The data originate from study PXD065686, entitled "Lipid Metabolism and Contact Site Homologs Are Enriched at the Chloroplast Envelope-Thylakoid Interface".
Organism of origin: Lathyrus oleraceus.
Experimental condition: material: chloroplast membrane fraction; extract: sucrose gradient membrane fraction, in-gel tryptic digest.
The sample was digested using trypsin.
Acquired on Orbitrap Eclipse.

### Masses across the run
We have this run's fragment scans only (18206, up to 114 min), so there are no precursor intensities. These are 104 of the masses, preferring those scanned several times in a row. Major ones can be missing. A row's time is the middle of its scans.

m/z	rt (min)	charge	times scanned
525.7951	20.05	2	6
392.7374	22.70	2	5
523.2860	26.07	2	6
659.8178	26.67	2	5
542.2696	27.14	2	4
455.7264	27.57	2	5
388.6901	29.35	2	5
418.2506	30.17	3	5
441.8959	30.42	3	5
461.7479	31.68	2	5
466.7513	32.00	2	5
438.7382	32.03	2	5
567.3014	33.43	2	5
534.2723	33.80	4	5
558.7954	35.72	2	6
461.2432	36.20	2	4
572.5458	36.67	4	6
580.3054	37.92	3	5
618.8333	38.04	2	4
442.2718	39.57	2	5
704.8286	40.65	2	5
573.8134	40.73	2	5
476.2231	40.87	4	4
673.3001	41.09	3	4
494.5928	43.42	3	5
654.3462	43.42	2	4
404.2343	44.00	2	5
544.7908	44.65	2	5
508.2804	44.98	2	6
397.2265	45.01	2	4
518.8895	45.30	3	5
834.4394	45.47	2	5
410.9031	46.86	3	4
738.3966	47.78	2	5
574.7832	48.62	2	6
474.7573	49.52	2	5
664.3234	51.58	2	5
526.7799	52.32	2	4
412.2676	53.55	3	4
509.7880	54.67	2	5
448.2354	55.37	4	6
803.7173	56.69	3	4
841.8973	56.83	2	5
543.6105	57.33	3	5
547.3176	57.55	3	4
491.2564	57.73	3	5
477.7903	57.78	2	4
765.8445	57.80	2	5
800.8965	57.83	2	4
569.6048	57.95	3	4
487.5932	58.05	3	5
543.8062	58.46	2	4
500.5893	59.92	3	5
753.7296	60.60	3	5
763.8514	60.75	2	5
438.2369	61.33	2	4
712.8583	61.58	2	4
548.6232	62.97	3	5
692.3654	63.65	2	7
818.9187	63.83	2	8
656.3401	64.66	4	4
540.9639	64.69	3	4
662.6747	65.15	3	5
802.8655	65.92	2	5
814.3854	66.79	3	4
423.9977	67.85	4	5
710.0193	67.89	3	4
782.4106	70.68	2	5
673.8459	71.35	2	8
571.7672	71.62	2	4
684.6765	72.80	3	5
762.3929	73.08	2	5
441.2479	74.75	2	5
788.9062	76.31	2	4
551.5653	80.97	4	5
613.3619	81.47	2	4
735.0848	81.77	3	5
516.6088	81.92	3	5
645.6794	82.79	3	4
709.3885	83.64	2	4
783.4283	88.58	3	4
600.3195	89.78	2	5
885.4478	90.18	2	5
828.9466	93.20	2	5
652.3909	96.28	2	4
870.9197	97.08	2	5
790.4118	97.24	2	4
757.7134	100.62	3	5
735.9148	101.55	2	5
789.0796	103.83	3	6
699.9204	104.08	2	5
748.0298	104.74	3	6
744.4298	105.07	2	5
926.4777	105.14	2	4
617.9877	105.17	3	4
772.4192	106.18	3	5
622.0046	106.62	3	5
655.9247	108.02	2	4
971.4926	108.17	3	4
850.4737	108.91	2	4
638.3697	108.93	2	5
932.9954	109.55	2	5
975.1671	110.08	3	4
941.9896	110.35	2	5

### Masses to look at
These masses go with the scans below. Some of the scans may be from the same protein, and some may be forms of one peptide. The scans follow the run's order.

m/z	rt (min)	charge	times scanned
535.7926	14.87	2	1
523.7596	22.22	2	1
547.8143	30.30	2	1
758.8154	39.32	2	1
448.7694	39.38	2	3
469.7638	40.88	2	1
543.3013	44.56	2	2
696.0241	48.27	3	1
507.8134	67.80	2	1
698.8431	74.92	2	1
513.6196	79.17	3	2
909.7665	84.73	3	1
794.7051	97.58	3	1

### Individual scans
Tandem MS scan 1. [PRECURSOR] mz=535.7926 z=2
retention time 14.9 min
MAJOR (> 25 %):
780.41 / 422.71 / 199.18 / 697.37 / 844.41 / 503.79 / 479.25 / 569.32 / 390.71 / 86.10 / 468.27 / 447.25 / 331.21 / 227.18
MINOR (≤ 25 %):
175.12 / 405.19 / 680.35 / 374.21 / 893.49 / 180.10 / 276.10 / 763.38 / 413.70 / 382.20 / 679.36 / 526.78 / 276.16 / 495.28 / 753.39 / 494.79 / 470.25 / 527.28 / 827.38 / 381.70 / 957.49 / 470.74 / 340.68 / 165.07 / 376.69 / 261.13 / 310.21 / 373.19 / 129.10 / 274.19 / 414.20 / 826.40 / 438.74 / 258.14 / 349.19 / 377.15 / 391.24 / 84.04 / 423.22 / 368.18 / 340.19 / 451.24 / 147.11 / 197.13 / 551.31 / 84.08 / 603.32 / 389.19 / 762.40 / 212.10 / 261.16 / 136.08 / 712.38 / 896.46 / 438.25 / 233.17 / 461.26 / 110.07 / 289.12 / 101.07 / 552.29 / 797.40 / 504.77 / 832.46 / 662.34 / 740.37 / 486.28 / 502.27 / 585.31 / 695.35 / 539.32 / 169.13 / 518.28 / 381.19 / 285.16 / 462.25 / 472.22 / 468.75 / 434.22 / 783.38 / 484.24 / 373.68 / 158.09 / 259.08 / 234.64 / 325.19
Rank 1: LLM(ox)QTHGVR [0.99]
From: Uncharacterized protein (KIW84_034204, A0A9D4Y2V5)
Matched peaks:
84.04 → immonium Q-NH3
86.10 → immonium L/I
101.07 → immonium Q
110.07 → immonium H
158.09 → y_1-NH3
175.12 → y_1
199.18 → a_2
227.18 → b_2
234.64 → y_4²⁺
261.13 → internal LM(ox)
274.19 → y_2
276.10 → internal M(ox)Q
276.16 → y_5-H2O²⁺
285.16 → y_5²⁺
310.21 → b_3-CH4SO
331.21 → y_3
340.19 → y_6-H2O²⁺
340.68 → y_6-NH3²⁺
349.19 → y_6²⁺
374.21 → b_3
377.15 → internal M(ox)QT
389.19 → internal LM(ox)Q
390.71 → y_7-CH4SO²⁺
413.70 → y_7-H2O²⁺
414.20 → y_7-NH3²⁺
422.71 → y_7²⁺
447.25 → y_8-CH4SO²⁺
451.24 → y_4-NH3
468.27 → y_4
470.25 → y_8-H2O²⁺
470.74 → y_8-NH3²⁺
479.25 → y_8²⁺
502.27 → b_4
503.79 → parent-CH4SO²⁺
526.78 → parent-H2O²⁺
527.28 → parent-NH3²⁺
539.32 → b_5-CH4SO
551.31 → y_5-H2O
552.29 → y_5-NH3
569.32 → y_5
585.31 → b_5-H2O
603.32 → b_5
679.36 → y_6-H2O
680.35 → y_6-NH3
697.37 → y_6
712.38 → a_6
740.37 → b_6
780.41 → y_7-CH4SO
797.40 → b_7
826.40 → y_7-H2O
827.38 → y_7-NH3
832.46 → b_8-CH4SO
844.41 → y_7
893.49 → y_8-CH4SO
896.46 → b_8
957.49 → y_8

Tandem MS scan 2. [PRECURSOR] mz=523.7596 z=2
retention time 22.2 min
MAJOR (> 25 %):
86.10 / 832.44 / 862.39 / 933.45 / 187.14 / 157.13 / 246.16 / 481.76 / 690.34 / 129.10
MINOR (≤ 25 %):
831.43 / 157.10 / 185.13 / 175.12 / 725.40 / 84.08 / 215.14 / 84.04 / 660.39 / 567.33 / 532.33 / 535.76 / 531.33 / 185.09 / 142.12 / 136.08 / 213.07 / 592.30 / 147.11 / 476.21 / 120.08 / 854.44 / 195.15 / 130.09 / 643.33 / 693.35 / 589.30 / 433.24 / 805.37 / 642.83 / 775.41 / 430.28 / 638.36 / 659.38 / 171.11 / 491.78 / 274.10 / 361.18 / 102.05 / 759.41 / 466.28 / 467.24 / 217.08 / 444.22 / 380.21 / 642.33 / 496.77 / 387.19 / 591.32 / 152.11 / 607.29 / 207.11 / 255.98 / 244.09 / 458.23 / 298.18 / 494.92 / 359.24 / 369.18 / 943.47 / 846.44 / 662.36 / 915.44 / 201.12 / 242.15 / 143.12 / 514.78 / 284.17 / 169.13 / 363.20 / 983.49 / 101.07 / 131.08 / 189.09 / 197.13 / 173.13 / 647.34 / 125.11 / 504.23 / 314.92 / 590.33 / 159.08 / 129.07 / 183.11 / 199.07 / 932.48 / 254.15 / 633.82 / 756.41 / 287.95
Rank 1: IAGDTIDDAR [0.99]
From: Tyrosine-specific transport protein (KIW84_012396, A0A9D5BHQ1)
Matched peaks:
86.10 → immonium L/I
157.13 → a_2
175.12 → y_1
185.13 → b_2
242.15 → b_3
244.09 → internal AGD
246.16 → y_2
274.10 → internal GDT
361.18 → y_3
387.19 → internal GDTI
476.21 → y_4
589.30 → y_5
690.34 → y_6
805.37 → y_7
862.39 → y_8

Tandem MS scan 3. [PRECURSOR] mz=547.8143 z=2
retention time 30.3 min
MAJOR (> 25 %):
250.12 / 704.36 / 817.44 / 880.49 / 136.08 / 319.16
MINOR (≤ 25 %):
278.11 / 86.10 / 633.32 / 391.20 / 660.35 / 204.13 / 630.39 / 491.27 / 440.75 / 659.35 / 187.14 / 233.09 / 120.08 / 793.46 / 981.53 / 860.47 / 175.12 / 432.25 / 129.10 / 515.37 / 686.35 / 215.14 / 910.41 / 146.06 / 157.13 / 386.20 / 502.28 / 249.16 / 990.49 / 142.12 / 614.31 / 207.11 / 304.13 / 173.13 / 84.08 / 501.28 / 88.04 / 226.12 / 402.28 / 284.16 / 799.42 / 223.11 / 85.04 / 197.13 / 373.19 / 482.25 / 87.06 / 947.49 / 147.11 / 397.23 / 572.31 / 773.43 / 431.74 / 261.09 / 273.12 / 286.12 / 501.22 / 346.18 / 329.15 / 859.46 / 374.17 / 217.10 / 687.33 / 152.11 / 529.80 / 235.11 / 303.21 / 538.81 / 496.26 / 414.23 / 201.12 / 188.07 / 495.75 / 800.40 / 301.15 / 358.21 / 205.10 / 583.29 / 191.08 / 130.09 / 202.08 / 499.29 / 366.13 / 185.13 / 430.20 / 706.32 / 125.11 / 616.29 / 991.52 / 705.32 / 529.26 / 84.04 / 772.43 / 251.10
Rank 1: LTSYDIVKR [0.99]
From: Uncharacterized protein (KIW84_034204, A0A9D4Y2V5)
Matched peaks:
84.08 → immonium K-NH3
86.10 → immonium L/I
88.04 → immonium D
136.08 → immonium Y
175.12 → y_1
187.14 → a_2
197.13 → b_2-H2O
215.14 → b_2
284.16 → b_3-H2O
303.21 → y_2
366.13 → internal SYD
397.23 → y_6²⁺
402.28 → y_3
431.74 → y_7-H2O²⁺
440.75 → y_7²⁺
491.27 → y_8²⁺
515.37 → y_4
538.81 → parent-H2O²⁺
630.39 → y_5
793.46 → y_6
880.49 → y_7
981.53 → y_8

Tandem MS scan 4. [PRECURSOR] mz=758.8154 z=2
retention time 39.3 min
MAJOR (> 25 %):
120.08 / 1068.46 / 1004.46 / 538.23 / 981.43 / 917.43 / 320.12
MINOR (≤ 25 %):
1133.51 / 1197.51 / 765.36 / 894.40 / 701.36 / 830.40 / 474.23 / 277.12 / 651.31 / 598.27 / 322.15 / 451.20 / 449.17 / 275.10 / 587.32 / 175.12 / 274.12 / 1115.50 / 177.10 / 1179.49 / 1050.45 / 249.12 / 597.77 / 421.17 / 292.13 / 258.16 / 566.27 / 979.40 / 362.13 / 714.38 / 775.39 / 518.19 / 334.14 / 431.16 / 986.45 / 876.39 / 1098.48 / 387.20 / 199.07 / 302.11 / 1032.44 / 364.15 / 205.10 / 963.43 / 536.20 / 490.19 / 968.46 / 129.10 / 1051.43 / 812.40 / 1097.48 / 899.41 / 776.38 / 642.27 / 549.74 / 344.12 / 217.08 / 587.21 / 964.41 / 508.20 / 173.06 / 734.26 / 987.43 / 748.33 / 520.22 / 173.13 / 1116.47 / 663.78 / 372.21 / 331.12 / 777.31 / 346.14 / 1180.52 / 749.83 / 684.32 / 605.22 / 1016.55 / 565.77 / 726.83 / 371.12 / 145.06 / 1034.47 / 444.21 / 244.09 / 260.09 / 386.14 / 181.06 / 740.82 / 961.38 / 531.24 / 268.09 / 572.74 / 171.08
Rank 1: DGFESSENLSEM(ox)R [0.99]
From: Tyrosine-specific transport protein (KIW84_012396, A0A9D5BHQ1)
Matched peaks:
120.08 → immonium F
145.06 → a_2
173.06 → b_2
175.12 → y_1
177.10 → internal GF-CO
199.07 → internal ES-H2O
205.10 → internal GF
217.08 → internal ES
244.09 → internal EN
249.12 → internal FE-CO
258.16 → y_2-CH4SO
277.12 → internal FE
292.13 → a_3
302.11 → b_3-H2O
320.12 → b_3
322.15 → y_2
331.12 → internal SEN
334.14 → internal GFE
346.14 → internal FES-H2O
364.15 → internal FES
387.20 → y_3-CH4SO
421.17 → a_4
431.16 → b_4-H2O
449.17 → b_4
451.20 → y_3
474.23 → y_4-CH4SO
508.20 → a_5
518.19 → b_5-H2O
520.22 → y_4-H2O
536.20 → b_5
538.23 → y_4
587.32 → y_5-CH4SO
605.22 → b_6-H2O
651.31 → y_5
663.78 → y_11-H2O²⁺
701.36 → y_6-CH4SO
734.26 → b_7-H2O
748.33 → y_6-NH3
765.36 → y_6
830.40 → y_7-CH4SO
876.39 → y_7-H2O
894.40 → y_7
917.43 → y_8-CH4SO
964.41 → y_8-NH3
979.40 → b_9
981.43 → y_8
1004.46 → y_9-CH4SO
1050.45 → y_9-H2O
1051.43 → y_9-NH3
1068.46 → y_9
1133.51 → y_10-CH4SO
1179.49 → y_10-H2O
1197.51 → y_10

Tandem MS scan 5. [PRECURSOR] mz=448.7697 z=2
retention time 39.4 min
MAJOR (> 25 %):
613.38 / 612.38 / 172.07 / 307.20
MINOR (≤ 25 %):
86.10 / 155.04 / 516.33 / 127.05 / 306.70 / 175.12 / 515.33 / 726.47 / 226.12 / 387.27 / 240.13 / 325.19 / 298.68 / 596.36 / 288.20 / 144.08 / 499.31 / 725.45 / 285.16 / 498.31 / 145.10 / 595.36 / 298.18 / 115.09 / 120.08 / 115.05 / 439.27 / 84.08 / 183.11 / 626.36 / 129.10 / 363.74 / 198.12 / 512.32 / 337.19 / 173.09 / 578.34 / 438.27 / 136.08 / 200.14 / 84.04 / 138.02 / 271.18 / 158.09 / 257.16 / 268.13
Rank 1: GNLPQVIR [0.99]
From: Uncharacterized protein (KIW84_034204, A0A9D4Y2V5)
Matched peaks:
84.04 → immonium Q-NH3
86.10 → immonium L/I
144.08 → a_2
155.04 → b_2-NH3
158.09 → y_1-NH3
172.07 → b_2
175.12 → y_1
198.12 → internal PQ-CO
226.12 → internal PQ
257.16 → a_3
268.13 → b_3-NH3
271.18 → y_2-NH3
285.16 → b_3
288.20 → y_2
298.18 → y_5-NH3²⁺
306.70 → y_5²⁺
325.19 → internal NLP
387.27 → y_3
438.27 → internal LPQV
515.33 → y_4
595.36 → y_5-NH3
612.38 → y_5

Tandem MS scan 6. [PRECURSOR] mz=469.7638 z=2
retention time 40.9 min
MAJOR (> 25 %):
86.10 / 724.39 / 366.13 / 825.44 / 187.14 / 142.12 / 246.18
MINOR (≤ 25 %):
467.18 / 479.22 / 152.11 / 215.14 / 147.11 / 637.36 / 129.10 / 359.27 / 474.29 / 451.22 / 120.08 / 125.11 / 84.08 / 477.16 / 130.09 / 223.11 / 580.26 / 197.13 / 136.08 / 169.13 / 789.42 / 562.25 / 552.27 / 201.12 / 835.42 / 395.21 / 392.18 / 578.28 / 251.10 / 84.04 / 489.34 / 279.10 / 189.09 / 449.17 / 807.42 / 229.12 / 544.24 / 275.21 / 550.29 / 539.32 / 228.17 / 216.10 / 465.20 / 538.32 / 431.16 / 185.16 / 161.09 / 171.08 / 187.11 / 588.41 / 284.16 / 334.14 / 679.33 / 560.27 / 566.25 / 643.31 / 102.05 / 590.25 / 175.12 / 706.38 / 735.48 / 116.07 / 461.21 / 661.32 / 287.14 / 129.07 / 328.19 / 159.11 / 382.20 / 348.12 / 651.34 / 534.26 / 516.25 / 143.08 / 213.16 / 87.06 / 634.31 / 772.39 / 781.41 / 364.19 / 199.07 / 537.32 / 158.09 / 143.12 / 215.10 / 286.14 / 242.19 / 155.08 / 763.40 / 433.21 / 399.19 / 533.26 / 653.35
Relative to scan 3, the neutral mass is about 156.10 Da lighter. The peaks in common include that scan's b_2. Moved by the same mass: that scan's y_2 to 147.11 (y_1 here), y_3 to 246.18 (y_2 here), y_4 to 359.27 (y_3 here), y_5 to 474.29 (y_4 here), y_6 to 637.36 (y_5 here).
Rank 1: LTSYDIVK [0.99]
From: Uncharacterized protein (KIW84_034204, A0A9D4Y2V5)
Matched peaks:
84.08 → immonium K-NH3
86.10 → immonium L/I
129.10 → y_1-H2O
130.09 → y_1-NH3
136.08 → immonium Y
147.11 → y_1
161.09 → internal TS-CO
171.08 → internal TS-H2O
185.16 → internal IV-CO
187.14 → a_2
189.09 → internal TS
197.13 → b_2-H2O
201.12 → internal DI-CO
213.16 → internal IV
215.14 → b_2
223.11 → internal SY-CO
228.17 → y_2-H2O
229.12 → internal DI
246.18 → y_2
251.10 → internal SY
279.10 → internal YD
284.16 → b_3-H2O
328.19 → internal DIV
348.12 → internal SYD-H2O
359.27 → y_3
366.13 → internal SYD
392.18 → internal YDI
467.18 → internal TSYD
474.29 → y_4
479.22 → internal SYDI
552.27 → a_5
562.25 → b_5-H2O
580.26 → b_5
637.36 → y_5
706.38 → y_6-H2O
724.39 → y_6
807.42 → y_7-H2O
825.44 → y_7

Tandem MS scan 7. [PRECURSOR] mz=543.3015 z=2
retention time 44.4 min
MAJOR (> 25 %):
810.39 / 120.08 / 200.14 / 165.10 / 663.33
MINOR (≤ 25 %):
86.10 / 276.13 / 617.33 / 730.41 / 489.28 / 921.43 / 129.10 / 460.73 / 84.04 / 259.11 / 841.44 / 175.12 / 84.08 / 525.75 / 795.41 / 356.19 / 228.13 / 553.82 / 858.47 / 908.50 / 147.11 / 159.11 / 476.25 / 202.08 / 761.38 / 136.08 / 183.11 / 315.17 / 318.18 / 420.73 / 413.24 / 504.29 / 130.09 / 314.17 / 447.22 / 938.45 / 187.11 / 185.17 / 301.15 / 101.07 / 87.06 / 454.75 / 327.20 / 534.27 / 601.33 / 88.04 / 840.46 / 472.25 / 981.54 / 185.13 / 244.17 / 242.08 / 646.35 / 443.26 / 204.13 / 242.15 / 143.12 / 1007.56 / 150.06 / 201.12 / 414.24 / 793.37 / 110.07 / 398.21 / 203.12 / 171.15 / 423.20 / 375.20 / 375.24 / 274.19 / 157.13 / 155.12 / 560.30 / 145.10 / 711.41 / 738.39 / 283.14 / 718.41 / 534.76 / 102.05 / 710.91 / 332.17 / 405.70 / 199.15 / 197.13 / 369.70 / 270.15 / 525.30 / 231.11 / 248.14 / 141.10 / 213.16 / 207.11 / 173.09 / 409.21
Rank 1: NLQLGLENGK [0.99]
From: Thylakoid lumenal 17.9 kDa protein, chloroplastic (KIW84_051717, A0A9D5AB14)
Matched peaks:
84.04 → immonium E-H2O
84.08 → immonium K-NH3
86.10 → immonium L/I
87.06 → a_1
101.07 → immonium Q
102.05 → immonium E
129.10 → y_1-H2O
130.09 → y_1-NH3
147.11 → y_1
187.11 → y_2-NH3
200.14 → a_2
204.13 → y_2
228.13 → b_2
301.15 → y_3-NH3
318.18 → y_3
356.19 → b_3
413.24 → internal LGLE
420.73 → y_8-H2O²⁺
447.22 → y_4
560.30 → y_5
617.33 → y_6
730.41 → y_7
840.46 → y_8-H2O
841.44 → y_8-NH3
858.47 → y_8

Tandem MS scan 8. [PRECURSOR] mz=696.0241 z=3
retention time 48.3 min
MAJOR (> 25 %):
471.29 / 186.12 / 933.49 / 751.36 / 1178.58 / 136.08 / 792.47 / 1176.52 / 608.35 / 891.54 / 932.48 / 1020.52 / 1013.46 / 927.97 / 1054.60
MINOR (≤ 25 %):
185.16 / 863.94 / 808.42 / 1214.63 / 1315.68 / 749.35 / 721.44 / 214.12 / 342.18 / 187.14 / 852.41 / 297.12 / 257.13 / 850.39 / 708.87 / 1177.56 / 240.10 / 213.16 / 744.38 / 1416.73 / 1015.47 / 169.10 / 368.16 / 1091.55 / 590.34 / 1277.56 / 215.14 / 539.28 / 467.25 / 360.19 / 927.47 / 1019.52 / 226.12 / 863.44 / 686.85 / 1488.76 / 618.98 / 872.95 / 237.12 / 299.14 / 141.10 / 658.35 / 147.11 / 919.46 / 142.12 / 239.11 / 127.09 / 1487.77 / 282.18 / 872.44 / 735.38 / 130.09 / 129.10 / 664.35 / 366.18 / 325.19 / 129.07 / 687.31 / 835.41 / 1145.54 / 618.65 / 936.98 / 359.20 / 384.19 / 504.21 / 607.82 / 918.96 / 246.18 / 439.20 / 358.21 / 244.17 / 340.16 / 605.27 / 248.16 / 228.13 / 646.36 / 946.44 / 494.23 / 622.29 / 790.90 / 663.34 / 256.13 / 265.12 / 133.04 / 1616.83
Rank 1: unknown
A peptide near this m/z would explain some peaks: NVQQGAATTC(cam)YVALHPQVK/3 at m/z 695.69, with y_1 147.11, b_2 214.12, y_2 246.18, b_3 342.18, y_4 471.29, y_5 608.35, y_6 721.44, y_7 792.47, y_8 891.54, y_9 1054.60, y_10 1214.63, y_11 1315.68, y_12 1416.73, y_13 1487.77

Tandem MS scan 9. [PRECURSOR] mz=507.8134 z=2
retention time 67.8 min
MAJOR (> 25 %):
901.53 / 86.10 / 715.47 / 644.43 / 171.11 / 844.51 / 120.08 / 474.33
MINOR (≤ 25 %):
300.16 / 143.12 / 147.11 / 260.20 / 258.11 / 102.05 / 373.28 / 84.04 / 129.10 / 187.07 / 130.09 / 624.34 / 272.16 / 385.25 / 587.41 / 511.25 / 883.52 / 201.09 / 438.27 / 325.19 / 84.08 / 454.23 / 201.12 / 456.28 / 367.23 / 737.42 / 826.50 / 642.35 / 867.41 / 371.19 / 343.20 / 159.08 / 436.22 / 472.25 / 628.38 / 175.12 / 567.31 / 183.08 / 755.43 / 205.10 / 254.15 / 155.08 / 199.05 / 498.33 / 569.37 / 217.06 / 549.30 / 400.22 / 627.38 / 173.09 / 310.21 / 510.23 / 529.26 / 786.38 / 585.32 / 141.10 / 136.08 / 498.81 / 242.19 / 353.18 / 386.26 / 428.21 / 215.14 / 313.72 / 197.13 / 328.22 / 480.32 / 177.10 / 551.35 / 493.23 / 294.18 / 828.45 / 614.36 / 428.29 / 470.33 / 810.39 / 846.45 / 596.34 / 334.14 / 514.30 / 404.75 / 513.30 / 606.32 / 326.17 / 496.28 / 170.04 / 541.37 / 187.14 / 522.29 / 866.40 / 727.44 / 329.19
Rank 1: LGEAGLTLLK [0.99]
From: D-3-phosphoglycerate dehydrogenase (KIW84_065891, A0A9D4WGM7)
Matched peaks:
84.04 → immonium E-H2O
84.08 → immonium K-NH3
86.10 → immonium L/I
102.05 → immonium E
129.10 → y_1-H2O
130.09 → y_1-NH3
143.12 → a_2
147.11 → y_1
159.08 → internal GE-CO
171.11 → b_2
173.09 → internal EA-CO
183.08 → internal EA-H2O
187.07 → internal GE
187.14 → internal LT-CO
197.13 → internal LT-H2O
201.09 → internal EA
215.14 → internal LT
242.19 → y_2-H2O
258.11 → internal GEA
260.20 → y_2
272.16 → a_3
300.16 → b_3
310.21 → internal LTL-H2O
313.72 → y_6-H2O²⁺
328.22 → internal LTL
343.20 → a_4
353.18 → b_4-H2O
371.19 → b_4
373.28 → y_3
400.22 → a_5
428.21 → b_5
474.33 → y_4
498.81 → parent-H2O²⁺
587.41 → y_5
624.34 → b_7-H2O
642.35 → b_7
644.43 → y_6
715.47 → y_7
727.44 → a_8
737.42 → b_8-H2O
755.43 → b_8
826.50 → y_8-H2O
844.51 → y_8
883.52 → y_9-H2O
901.53 → y_9

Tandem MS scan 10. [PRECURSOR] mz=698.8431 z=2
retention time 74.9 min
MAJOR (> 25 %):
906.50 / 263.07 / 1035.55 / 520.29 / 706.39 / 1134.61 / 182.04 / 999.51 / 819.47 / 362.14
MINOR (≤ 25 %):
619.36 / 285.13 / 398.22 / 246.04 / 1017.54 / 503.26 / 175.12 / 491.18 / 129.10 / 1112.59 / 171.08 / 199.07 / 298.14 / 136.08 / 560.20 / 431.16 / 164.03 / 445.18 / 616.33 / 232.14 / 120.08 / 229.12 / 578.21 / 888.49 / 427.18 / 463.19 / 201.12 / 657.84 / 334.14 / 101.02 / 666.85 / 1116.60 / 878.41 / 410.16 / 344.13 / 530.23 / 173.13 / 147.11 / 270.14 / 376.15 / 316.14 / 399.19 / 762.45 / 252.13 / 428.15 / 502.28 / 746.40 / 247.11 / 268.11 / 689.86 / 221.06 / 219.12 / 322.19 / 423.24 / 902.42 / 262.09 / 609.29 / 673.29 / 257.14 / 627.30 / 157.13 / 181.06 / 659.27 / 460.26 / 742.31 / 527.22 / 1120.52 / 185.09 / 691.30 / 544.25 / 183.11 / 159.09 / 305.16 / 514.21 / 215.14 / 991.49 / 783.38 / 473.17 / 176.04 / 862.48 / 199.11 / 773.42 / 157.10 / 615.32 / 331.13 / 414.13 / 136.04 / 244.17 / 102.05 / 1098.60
Rank 1: N(deam)M(ox)VESLSVPTFR [0.99]
From: Dihydrolipoamide acetyltransferase component of pyruvate dehydrogenase complex (KIW84_066128, A0A9D4WGX6)
Matched peaks:
102.05 → immonium E
120.08 → immonium F
173.13 → internal SL-CO
175.12 → y_1
183.11 → internal SL-H2O
199.07 → b_2-CH4SO
199.11 → internal PT
201.12 → internal SL
219.12 → internal M(ox)V-CO
229.12 → internal VE
246.04 → b_2-NH3
247.11 → internal M(ox)V
263.07 → b_2
298.14 → b_3-CH4SO
305.16 → y_2-NH3
322.19 → y_2
334.14 → a_3
344.13 → b_3-H2O
362.14 → b_3
376.15 → internal M(ox)VE
423.24 → y_3
427.18 → b_4-CH4SO
463.19 → a_4
473.17 → b_4-H2O
491.18 → b_4
502.28 → y_4-H2O
503.26 → y_4-NH3
514.21 → b_5-CH4SO
520.29 → y_4
560.20 → b_5-H2O
578.21 → b_5
619.36 → y_5
627.30 → b_6-CH4SO
666.85 → parent-CH4SO²⁺
673.29 → b_6-H2O
691.30 → b_6
706.39 → y_6
819.47 → y_7
888.49 → y_8-H2O
906.50 → y_8
1017.54 → y_9-H2O
1035.55 → y_9
1116.60 → y_10-H2O
1134.61 → y_10

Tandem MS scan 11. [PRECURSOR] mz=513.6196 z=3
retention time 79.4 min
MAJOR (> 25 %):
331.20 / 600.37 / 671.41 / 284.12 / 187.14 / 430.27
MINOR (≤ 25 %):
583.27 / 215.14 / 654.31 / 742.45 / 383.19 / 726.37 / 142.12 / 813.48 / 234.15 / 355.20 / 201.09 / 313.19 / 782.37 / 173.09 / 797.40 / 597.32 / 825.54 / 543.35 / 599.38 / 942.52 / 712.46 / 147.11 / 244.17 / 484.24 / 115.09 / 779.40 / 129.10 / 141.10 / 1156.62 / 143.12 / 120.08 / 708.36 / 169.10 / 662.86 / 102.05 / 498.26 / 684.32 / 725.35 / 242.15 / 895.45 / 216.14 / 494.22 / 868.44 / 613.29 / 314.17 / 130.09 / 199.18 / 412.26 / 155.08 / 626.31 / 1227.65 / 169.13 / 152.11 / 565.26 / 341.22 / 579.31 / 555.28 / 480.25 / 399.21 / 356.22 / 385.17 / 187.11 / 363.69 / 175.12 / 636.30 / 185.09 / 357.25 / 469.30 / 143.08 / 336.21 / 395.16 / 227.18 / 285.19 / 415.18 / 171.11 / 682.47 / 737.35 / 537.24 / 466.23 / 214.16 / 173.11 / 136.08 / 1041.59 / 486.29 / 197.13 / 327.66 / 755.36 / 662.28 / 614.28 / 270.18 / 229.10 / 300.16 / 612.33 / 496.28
Rank 1: ITPADVEAAAGIVPSK [0.99]
From: Dihydrolipoamide acetyltransferase component of pyruvate dehydrogenase complex (KIW84_066128, A0A9D4WGX6)
Matched peaks:
102.05 → immonium E
115.09 → internal AA-CO
129.10 → y_1-H2O
130.09 → y_1-NH3
141.10 → internal PA-CO
143.08 → internal AA
143.12 → internal GI-CO
147.11 → y_1
169.10 → internal PA
171.11 → internal GI
173.09 → internal EA-CO
185.09 → internal PS
187.14 → a_2
197.13 → b_2-H2O
201.09 → internal EA
215.14 → b_2
216.14 → y_2-H2O
234.15 → y_2
242.15 → internal AGI
270.18 → internal GIV
284.12 → internal PAD
300.16 → internal VEA
313.19 → y_3-H2O
314.17 → y_3-NH3
331.20 → y_3
336.21 → y_7²⁺
341.22 → internal AGIV
383.19 → internal PADV
385.17 → internal TPAD
412.26 → y_4-H2O
415.18 → internal ADVE
430.27 → y_4
480.25 → b_5-H2O
498.26 → b_5
543.35 → y_5
579.31 → b_6-H2O
583.27 → internal PADVEA
597.32 → b_6
600.37 → y_6
662.86 → y_14²⁺
671.41 → y_7
708.36 → b_7-H2O
726.37 → b_7
742.45 → y_8
779.40 → b_8-H2O
797.40 → b_8
813.48 → y_9
868.44 → b_9
942.52 → y_10
1041.59 → y_11
1156.62 → y_12
1227.65 → y_13

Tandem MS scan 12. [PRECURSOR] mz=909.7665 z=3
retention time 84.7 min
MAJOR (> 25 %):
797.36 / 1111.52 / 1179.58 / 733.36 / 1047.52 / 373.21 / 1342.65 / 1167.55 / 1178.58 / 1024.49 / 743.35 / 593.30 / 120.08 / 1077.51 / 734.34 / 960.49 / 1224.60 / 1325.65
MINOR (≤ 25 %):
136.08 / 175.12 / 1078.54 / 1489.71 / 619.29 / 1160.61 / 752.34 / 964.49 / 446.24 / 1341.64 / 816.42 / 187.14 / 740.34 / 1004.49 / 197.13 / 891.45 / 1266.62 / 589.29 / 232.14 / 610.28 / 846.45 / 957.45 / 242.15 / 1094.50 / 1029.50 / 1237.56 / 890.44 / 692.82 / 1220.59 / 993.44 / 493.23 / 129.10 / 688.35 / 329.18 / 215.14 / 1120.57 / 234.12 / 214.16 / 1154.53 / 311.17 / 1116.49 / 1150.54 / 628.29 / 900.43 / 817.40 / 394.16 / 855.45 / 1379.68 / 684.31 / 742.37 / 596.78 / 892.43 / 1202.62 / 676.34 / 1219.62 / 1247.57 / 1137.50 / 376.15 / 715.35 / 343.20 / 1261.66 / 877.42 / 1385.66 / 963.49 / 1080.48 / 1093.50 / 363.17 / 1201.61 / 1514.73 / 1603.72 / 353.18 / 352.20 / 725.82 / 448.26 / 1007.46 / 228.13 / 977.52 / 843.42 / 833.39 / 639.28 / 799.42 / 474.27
Rank 1: QLQPHEYNSGTFTLSNLGM(ox)FGVDR [0.99]
From: Dihydrolipoamide acetyltransferase component of pyruvate dehydrogenase complex (KIW84_066128, A0A9D4WGX6)
Matched peaks:
120.08 → immonium F
136.08 → immonium Y
175.12 → y_1
187.14 → internal TL-CO
197.13 → internal TL-H2O
214.16 → a_2
215.14 → internal TL
228.13 → internal NL
242.15 → b_2
352.20 → b_3-H2O
353.18 → b_3-NH3
446.24 → y_4
593.30 → y_5
619.29 → b_11-H2O²⁺
628.29 → b_11²⁺
676.34 → y_6-CH4SO
692.82 → b_12-H2O²⁺
715.35 → b_6-H2O
733.36 → b_6
740.34 → y_6
743.35 → b_13-H2O²⁺
752.34 → b_13²⁺
797.36 → y_7
846.45 → y_8-CH4SO
892.43 → y_8-H2O
900.43 → b_16-H2O²⁺
957.45 → b_17-NH3²⁺
960.49 → y_9-CH4SO
993.44 → b_8-NH3
1007.46 → y_9-NH3
1024.49 → y_9
1047.52 → y_10-CH4SO
1080.48 → b_9-NH3
1093.50 → y_10-H2O
1094.50 → y_10-NH3
1111.52 → y_10
1137.50 → b_10-NH3
1154.53 → b_10
1160.61 → y_11-CH4SO
1224.60 → y_11
1237.56 → b_11-H2O
1261.66 → y_12-CH4SO
1325.65 → y_12

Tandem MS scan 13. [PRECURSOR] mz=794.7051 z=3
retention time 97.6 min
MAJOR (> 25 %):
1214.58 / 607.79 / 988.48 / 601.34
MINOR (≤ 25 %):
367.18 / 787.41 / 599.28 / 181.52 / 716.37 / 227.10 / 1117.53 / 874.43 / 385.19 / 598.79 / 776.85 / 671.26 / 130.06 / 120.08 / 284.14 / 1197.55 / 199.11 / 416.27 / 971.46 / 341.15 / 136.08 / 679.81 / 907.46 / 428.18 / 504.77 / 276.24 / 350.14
Rank 1: SSSFDFPWTIPENSADNAIQR [0.90]
From: Thylakoid lumenal 17.9 kDa protein, chloroplastic (KIW84_051717, A0A9D5AB14)
Matched peaks:
120.08 → immonium F
199.11 → internal PE-CO
227.10 → internal PE
284.14 → internal PW
341.15 → internal PEN
350.14 → internal SFD
367.18 → internal PWT-H2O
385.19 → internal PWT
416.27 → y_3
428.18 → internal PENS
598.79 → y_11-H2O²⁺
599.28 → y_11-NH3²⁺
601.34 → y_5
607.79 → y_11²⁺
671.26 → b_6
716.37 → y_6
787.41 → y_7
874.43 → y_8
971.46 → y_9-NH3
988.48 → y_9
1117.53 → y_10
1197.55 → y_11-NH3
1214.58 → y_11

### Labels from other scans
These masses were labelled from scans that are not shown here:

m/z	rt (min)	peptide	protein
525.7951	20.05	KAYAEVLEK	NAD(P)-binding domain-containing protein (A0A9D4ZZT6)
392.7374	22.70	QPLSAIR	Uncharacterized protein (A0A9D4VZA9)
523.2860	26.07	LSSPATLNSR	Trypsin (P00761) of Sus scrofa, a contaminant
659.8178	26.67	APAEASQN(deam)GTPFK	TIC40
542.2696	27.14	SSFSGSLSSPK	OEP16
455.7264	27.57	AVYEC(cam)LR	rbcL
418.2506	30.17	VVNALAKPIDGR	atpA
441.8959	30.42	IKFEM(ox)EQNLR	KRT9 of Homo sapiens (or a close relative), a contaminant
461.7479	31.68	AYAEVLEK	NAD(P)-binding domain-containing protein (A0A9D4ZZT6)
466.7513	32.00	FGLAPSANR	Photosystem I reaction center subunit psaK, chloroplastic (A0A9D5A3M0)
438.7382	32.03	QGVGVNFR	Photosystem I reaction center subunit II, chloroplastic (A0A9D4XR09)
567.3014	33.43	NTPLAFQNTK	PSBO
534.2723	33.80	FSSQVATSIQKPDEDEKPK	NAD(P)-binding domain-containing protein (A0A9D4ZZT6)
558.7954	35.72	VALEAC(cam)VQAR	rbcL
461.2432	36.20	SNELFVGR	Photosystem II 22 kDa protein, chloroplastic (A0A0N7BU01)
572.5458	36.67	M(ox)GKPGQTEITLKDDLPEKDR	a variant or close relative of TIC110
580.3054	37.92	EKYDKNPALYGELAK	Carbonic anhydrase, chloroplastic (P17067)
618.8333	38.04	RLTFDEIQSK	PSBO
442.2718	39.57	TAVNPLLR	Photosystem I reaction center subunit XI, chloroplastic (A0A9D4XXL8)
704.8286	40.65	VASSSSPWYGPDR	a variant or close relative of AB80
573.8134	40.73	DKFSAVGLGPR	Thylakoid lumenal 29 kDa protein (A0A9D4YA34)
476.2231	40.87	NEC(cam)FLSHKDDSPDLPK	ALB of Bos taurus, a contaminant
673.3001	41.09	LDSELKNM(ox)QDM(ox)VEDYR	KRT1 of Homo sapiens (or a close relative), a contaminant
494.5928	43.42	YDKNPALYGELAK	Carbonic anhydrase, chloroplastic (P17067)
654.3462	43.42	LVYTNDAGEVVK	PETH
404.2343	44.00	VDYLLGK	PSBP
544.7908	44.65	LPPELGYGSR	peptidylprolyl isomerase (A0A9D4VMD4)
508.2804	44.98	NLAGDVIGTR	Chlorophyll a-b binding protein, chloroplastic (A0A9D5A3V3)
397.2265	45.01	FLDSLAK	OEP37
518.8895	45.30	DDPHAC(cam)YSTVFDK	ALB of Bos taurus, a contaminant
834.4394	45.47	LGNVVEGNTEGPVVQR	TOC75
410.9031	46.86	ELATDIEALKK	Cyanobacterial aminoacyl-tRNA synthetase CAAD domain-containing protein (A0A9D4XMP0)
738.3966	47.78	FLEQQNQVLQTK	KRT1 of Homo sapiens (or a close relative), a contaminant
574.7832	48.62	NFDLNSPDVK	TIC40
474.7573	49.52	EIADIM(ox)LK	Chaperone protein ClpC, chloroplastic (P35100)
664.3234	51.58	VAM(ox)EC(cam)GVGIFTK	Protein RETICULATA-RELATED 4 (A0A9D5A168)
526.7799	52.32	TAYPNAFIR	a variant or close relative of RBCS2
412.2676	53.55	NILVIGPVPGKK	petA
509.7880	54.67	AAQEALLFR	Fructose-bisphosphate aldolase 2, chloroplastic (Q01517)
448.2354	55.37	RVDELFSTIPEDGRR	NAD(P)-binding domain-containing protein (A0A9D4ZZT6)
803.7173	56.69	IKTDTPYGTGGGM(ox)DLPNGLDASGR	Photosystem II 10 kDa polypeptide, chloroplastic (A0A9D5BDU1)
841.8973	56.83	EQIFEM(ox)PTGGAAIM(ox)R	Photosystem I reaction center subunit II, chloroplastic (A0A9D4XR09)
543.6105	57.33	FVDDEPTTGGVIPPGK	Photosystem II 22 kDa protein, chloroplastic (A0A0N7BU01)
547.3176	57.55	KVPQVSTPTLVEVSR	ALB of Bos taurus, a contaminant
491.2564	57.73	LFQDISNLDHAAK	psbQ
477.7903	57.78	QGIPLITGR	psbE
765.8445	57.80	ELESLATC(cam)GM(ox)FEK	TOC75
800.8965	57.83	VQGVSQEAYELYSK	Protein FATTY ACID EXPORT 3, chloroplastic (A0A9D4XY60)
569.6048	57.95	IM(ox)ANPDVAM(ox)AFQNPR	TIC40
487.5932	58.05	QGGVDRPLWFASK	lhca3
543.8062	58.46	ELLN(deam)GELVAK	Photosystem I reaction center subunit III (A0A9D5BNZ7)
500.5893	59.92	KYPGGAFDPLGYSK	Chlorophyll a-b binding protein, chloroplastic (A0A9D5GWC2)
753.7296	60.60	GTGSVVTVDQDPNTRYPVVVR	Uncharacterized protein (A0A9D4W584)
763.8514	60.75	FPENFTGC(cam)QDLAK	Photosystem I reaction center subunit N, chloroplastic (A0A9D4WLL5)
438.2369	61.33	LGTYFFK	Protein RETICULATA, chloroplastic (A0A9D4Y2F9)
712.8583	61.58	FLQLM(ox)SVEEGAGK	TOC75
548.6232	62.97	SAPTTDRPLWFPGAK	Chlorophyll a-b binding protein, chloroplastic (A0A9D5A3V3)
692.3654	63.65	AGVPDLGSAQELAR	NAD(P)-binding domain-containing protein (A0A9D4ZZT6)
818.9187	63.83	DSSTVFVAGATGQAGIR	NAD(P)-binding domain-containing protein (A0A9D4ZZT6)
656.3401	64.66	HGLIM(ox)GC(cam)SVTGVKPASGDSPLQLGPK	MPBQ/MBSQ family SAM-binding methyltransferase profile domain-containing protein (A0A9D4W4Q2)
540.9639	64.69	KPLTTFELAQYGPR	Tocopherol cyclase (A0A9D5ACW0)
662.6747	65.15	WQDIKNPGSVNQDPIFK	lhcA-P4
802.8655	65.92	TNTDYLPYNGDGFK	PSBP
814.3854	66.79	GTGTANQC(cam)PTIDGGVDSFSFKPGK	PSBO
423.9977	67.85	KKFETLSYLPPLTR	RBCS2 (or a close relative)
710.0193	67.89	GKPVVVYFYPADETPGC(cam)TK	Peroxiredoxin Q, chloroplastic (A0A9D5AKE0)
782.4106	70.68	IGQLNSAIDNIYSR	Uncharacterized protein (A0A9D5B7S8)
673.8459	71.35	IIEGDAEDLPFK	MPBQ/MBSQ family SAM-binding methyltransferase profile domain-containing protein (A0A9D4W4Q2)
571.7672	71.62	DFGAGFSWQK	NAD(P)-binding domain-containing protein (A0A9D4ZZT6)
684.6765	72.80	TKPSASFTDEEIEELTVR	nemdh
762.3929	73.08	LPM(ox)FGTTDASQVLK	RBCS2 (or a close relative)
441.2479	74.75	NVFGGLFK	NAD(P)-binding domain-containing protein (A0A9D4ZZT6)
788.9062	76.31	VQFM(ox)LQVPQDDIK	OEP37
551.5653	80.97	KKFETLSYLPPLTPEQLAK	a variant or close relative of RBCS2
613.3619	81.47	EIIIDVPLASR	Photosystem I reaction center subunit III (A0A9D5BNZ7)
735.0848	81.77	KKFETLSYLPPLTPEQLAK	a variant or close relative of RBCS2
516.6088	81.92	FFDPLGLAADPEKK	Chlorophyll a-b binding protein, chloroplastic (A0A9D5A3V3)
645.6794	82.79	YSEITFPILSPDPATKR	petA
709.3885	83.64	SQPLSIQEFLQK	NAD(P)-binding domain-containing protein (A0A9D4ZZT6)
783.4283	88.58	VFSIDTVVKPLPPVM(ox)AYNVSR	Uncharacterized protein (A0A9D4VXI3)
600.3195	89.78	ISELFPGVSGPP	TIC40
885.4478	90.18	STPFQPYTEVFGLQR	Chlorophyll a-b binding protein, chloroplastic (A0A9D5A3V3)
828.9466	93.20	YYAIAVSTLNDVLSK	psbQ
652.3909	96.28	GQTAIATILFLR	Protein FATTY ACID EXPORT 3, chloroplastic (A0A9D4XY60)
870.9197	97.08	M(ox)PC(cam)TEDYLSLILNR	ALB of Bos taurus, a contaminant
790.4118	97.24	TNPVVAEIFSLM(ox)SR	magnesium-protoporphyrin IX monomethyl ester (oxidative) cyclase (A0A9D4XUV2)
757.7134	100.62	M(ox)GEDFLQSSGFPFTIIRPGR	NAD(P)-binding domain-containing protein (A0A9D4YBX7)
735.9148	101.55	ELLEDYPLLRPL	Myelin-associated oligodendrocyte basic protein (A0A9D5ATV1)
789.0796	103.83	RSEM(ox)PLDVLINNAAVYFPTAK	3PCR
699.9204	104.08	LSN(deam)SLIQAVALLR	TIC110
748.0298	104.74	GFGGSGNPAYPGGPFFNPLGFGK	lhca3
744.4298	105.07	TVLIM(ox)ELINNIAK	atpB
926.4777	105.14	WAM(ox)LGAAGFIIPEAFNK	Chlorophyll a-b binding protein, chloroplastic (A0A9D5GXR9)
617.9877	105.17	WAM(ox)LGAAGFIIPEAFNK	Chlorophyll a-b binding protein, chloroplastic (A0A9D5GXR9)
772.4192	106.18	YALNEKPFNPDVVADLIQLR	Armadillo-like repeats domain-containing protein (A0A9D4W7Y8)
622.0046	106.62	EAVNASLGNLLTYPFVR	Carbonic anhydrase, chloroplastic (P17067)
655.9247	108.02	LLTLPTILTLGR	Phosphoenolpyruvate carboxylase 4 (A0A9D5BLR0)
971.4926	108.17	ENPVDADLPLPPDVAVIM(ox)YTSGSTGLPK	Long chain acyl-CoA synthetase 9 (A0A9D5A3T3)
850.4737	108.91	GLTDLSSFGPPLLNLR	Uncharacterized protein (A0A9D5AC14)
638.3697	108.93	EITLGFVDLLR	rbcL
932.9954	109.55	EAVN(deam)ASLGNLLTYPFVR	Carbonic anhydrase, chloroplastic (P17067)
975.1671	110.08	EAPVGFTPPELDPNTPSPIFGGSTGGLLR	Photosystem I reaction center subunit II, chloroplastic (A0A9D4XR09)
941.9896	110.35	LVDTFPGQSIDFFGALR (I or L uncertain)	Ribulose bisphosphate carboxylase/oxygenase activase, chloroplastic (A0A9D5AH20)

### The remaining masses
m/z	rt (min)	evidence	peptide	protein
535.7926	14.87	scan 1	LLM(ox)QTHGVR	Uncharacterized protein (A0A9D4Y2V5)
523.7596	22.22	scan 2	IAGDTIDDAR	Tyrosine-specific transport protein (A0A9D5BHQ1)
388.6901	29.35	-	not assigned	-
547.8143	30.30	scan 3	LTSYDIVKR	Uncharacterized protein (A0A9D4Y2V5)
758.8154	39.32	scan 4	DGFESSENLSEM(ox)R	Tyrosine-specific transport protein (A0A9D5BHQ1)
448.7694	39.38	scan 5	GNLPQVIR	Uncharacterized protein (A0A9D4Y2V5)
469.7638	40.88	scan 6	LTSYDIVK	Uncharacterized protein (A0A9D4Y2V5)
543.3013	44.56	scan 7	NLQLGLENGK	Thylakoid lumenal 17.9 kDa protein, chloroplastic (A0A9D5AB14)
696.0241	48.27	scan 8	not assigned	-
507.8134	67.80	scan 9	LGEAGLTLLK	D-3-phosphoglycerate dehydrogenase (A0A9D4WGM7)
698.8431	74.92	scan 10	N(deam)M(ox)VESLSVPTFR	Dihydrolipoamide acetyltransferase component of pyruvate dehydrogenase complex (A0A9D4WGX6)
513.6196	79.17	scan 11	ITPADVEAAAGIVPSK	Dihydrolipoamide acetyltransferase component of pyruvate dehydrogenase complex (A0A9D4WGX6)
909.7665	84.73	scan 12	QLQPHEYNSGTFTLSNLGM(ox)FGVDR	Dihydrolipoamide acetyltransferase component of pyruvate dehydrogenase complex (A0A9D4WGX6)
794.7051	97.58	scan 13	SSSFDFPWTIPENSADNAIQR	Thylakoid lumenal 17.9 kDa protein, chloroplastic (A0A9D5AB14)

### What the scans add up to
- Scans 1, 3, 5 and 6: 4 peptides of Uncharacterized protein (KIW84_034204, A0A9D4Y2V5). These scans cover residues 134-142, 173-180 and 371-379 of its 406 residues.
- Scans 2 and 4: 2 peptides of Tyrosine-specific transport protein (KIW84_012396, A0A9D5BHQ1). These scans cover residues 224-233 and 345-357 of its 400 residues.
- Scans 7 and 13: 2 peptides of Thylakoid lumenal 17.9 kDa protein, chloroplastic (KIW84_051717, A0A9D5AB14). These scans cover residues 75-84 and 102-122 of its 217 residues.
- Scans 10, 11 and 12: 3 peptides of Dihydrolipoamide acetyltransferase component of pyruvate dehydrogenase complex (KIW84_066128, A0A9D4WGX6). These scans cover residues 214-229, 276-287 and 388-411 of its 482 residues.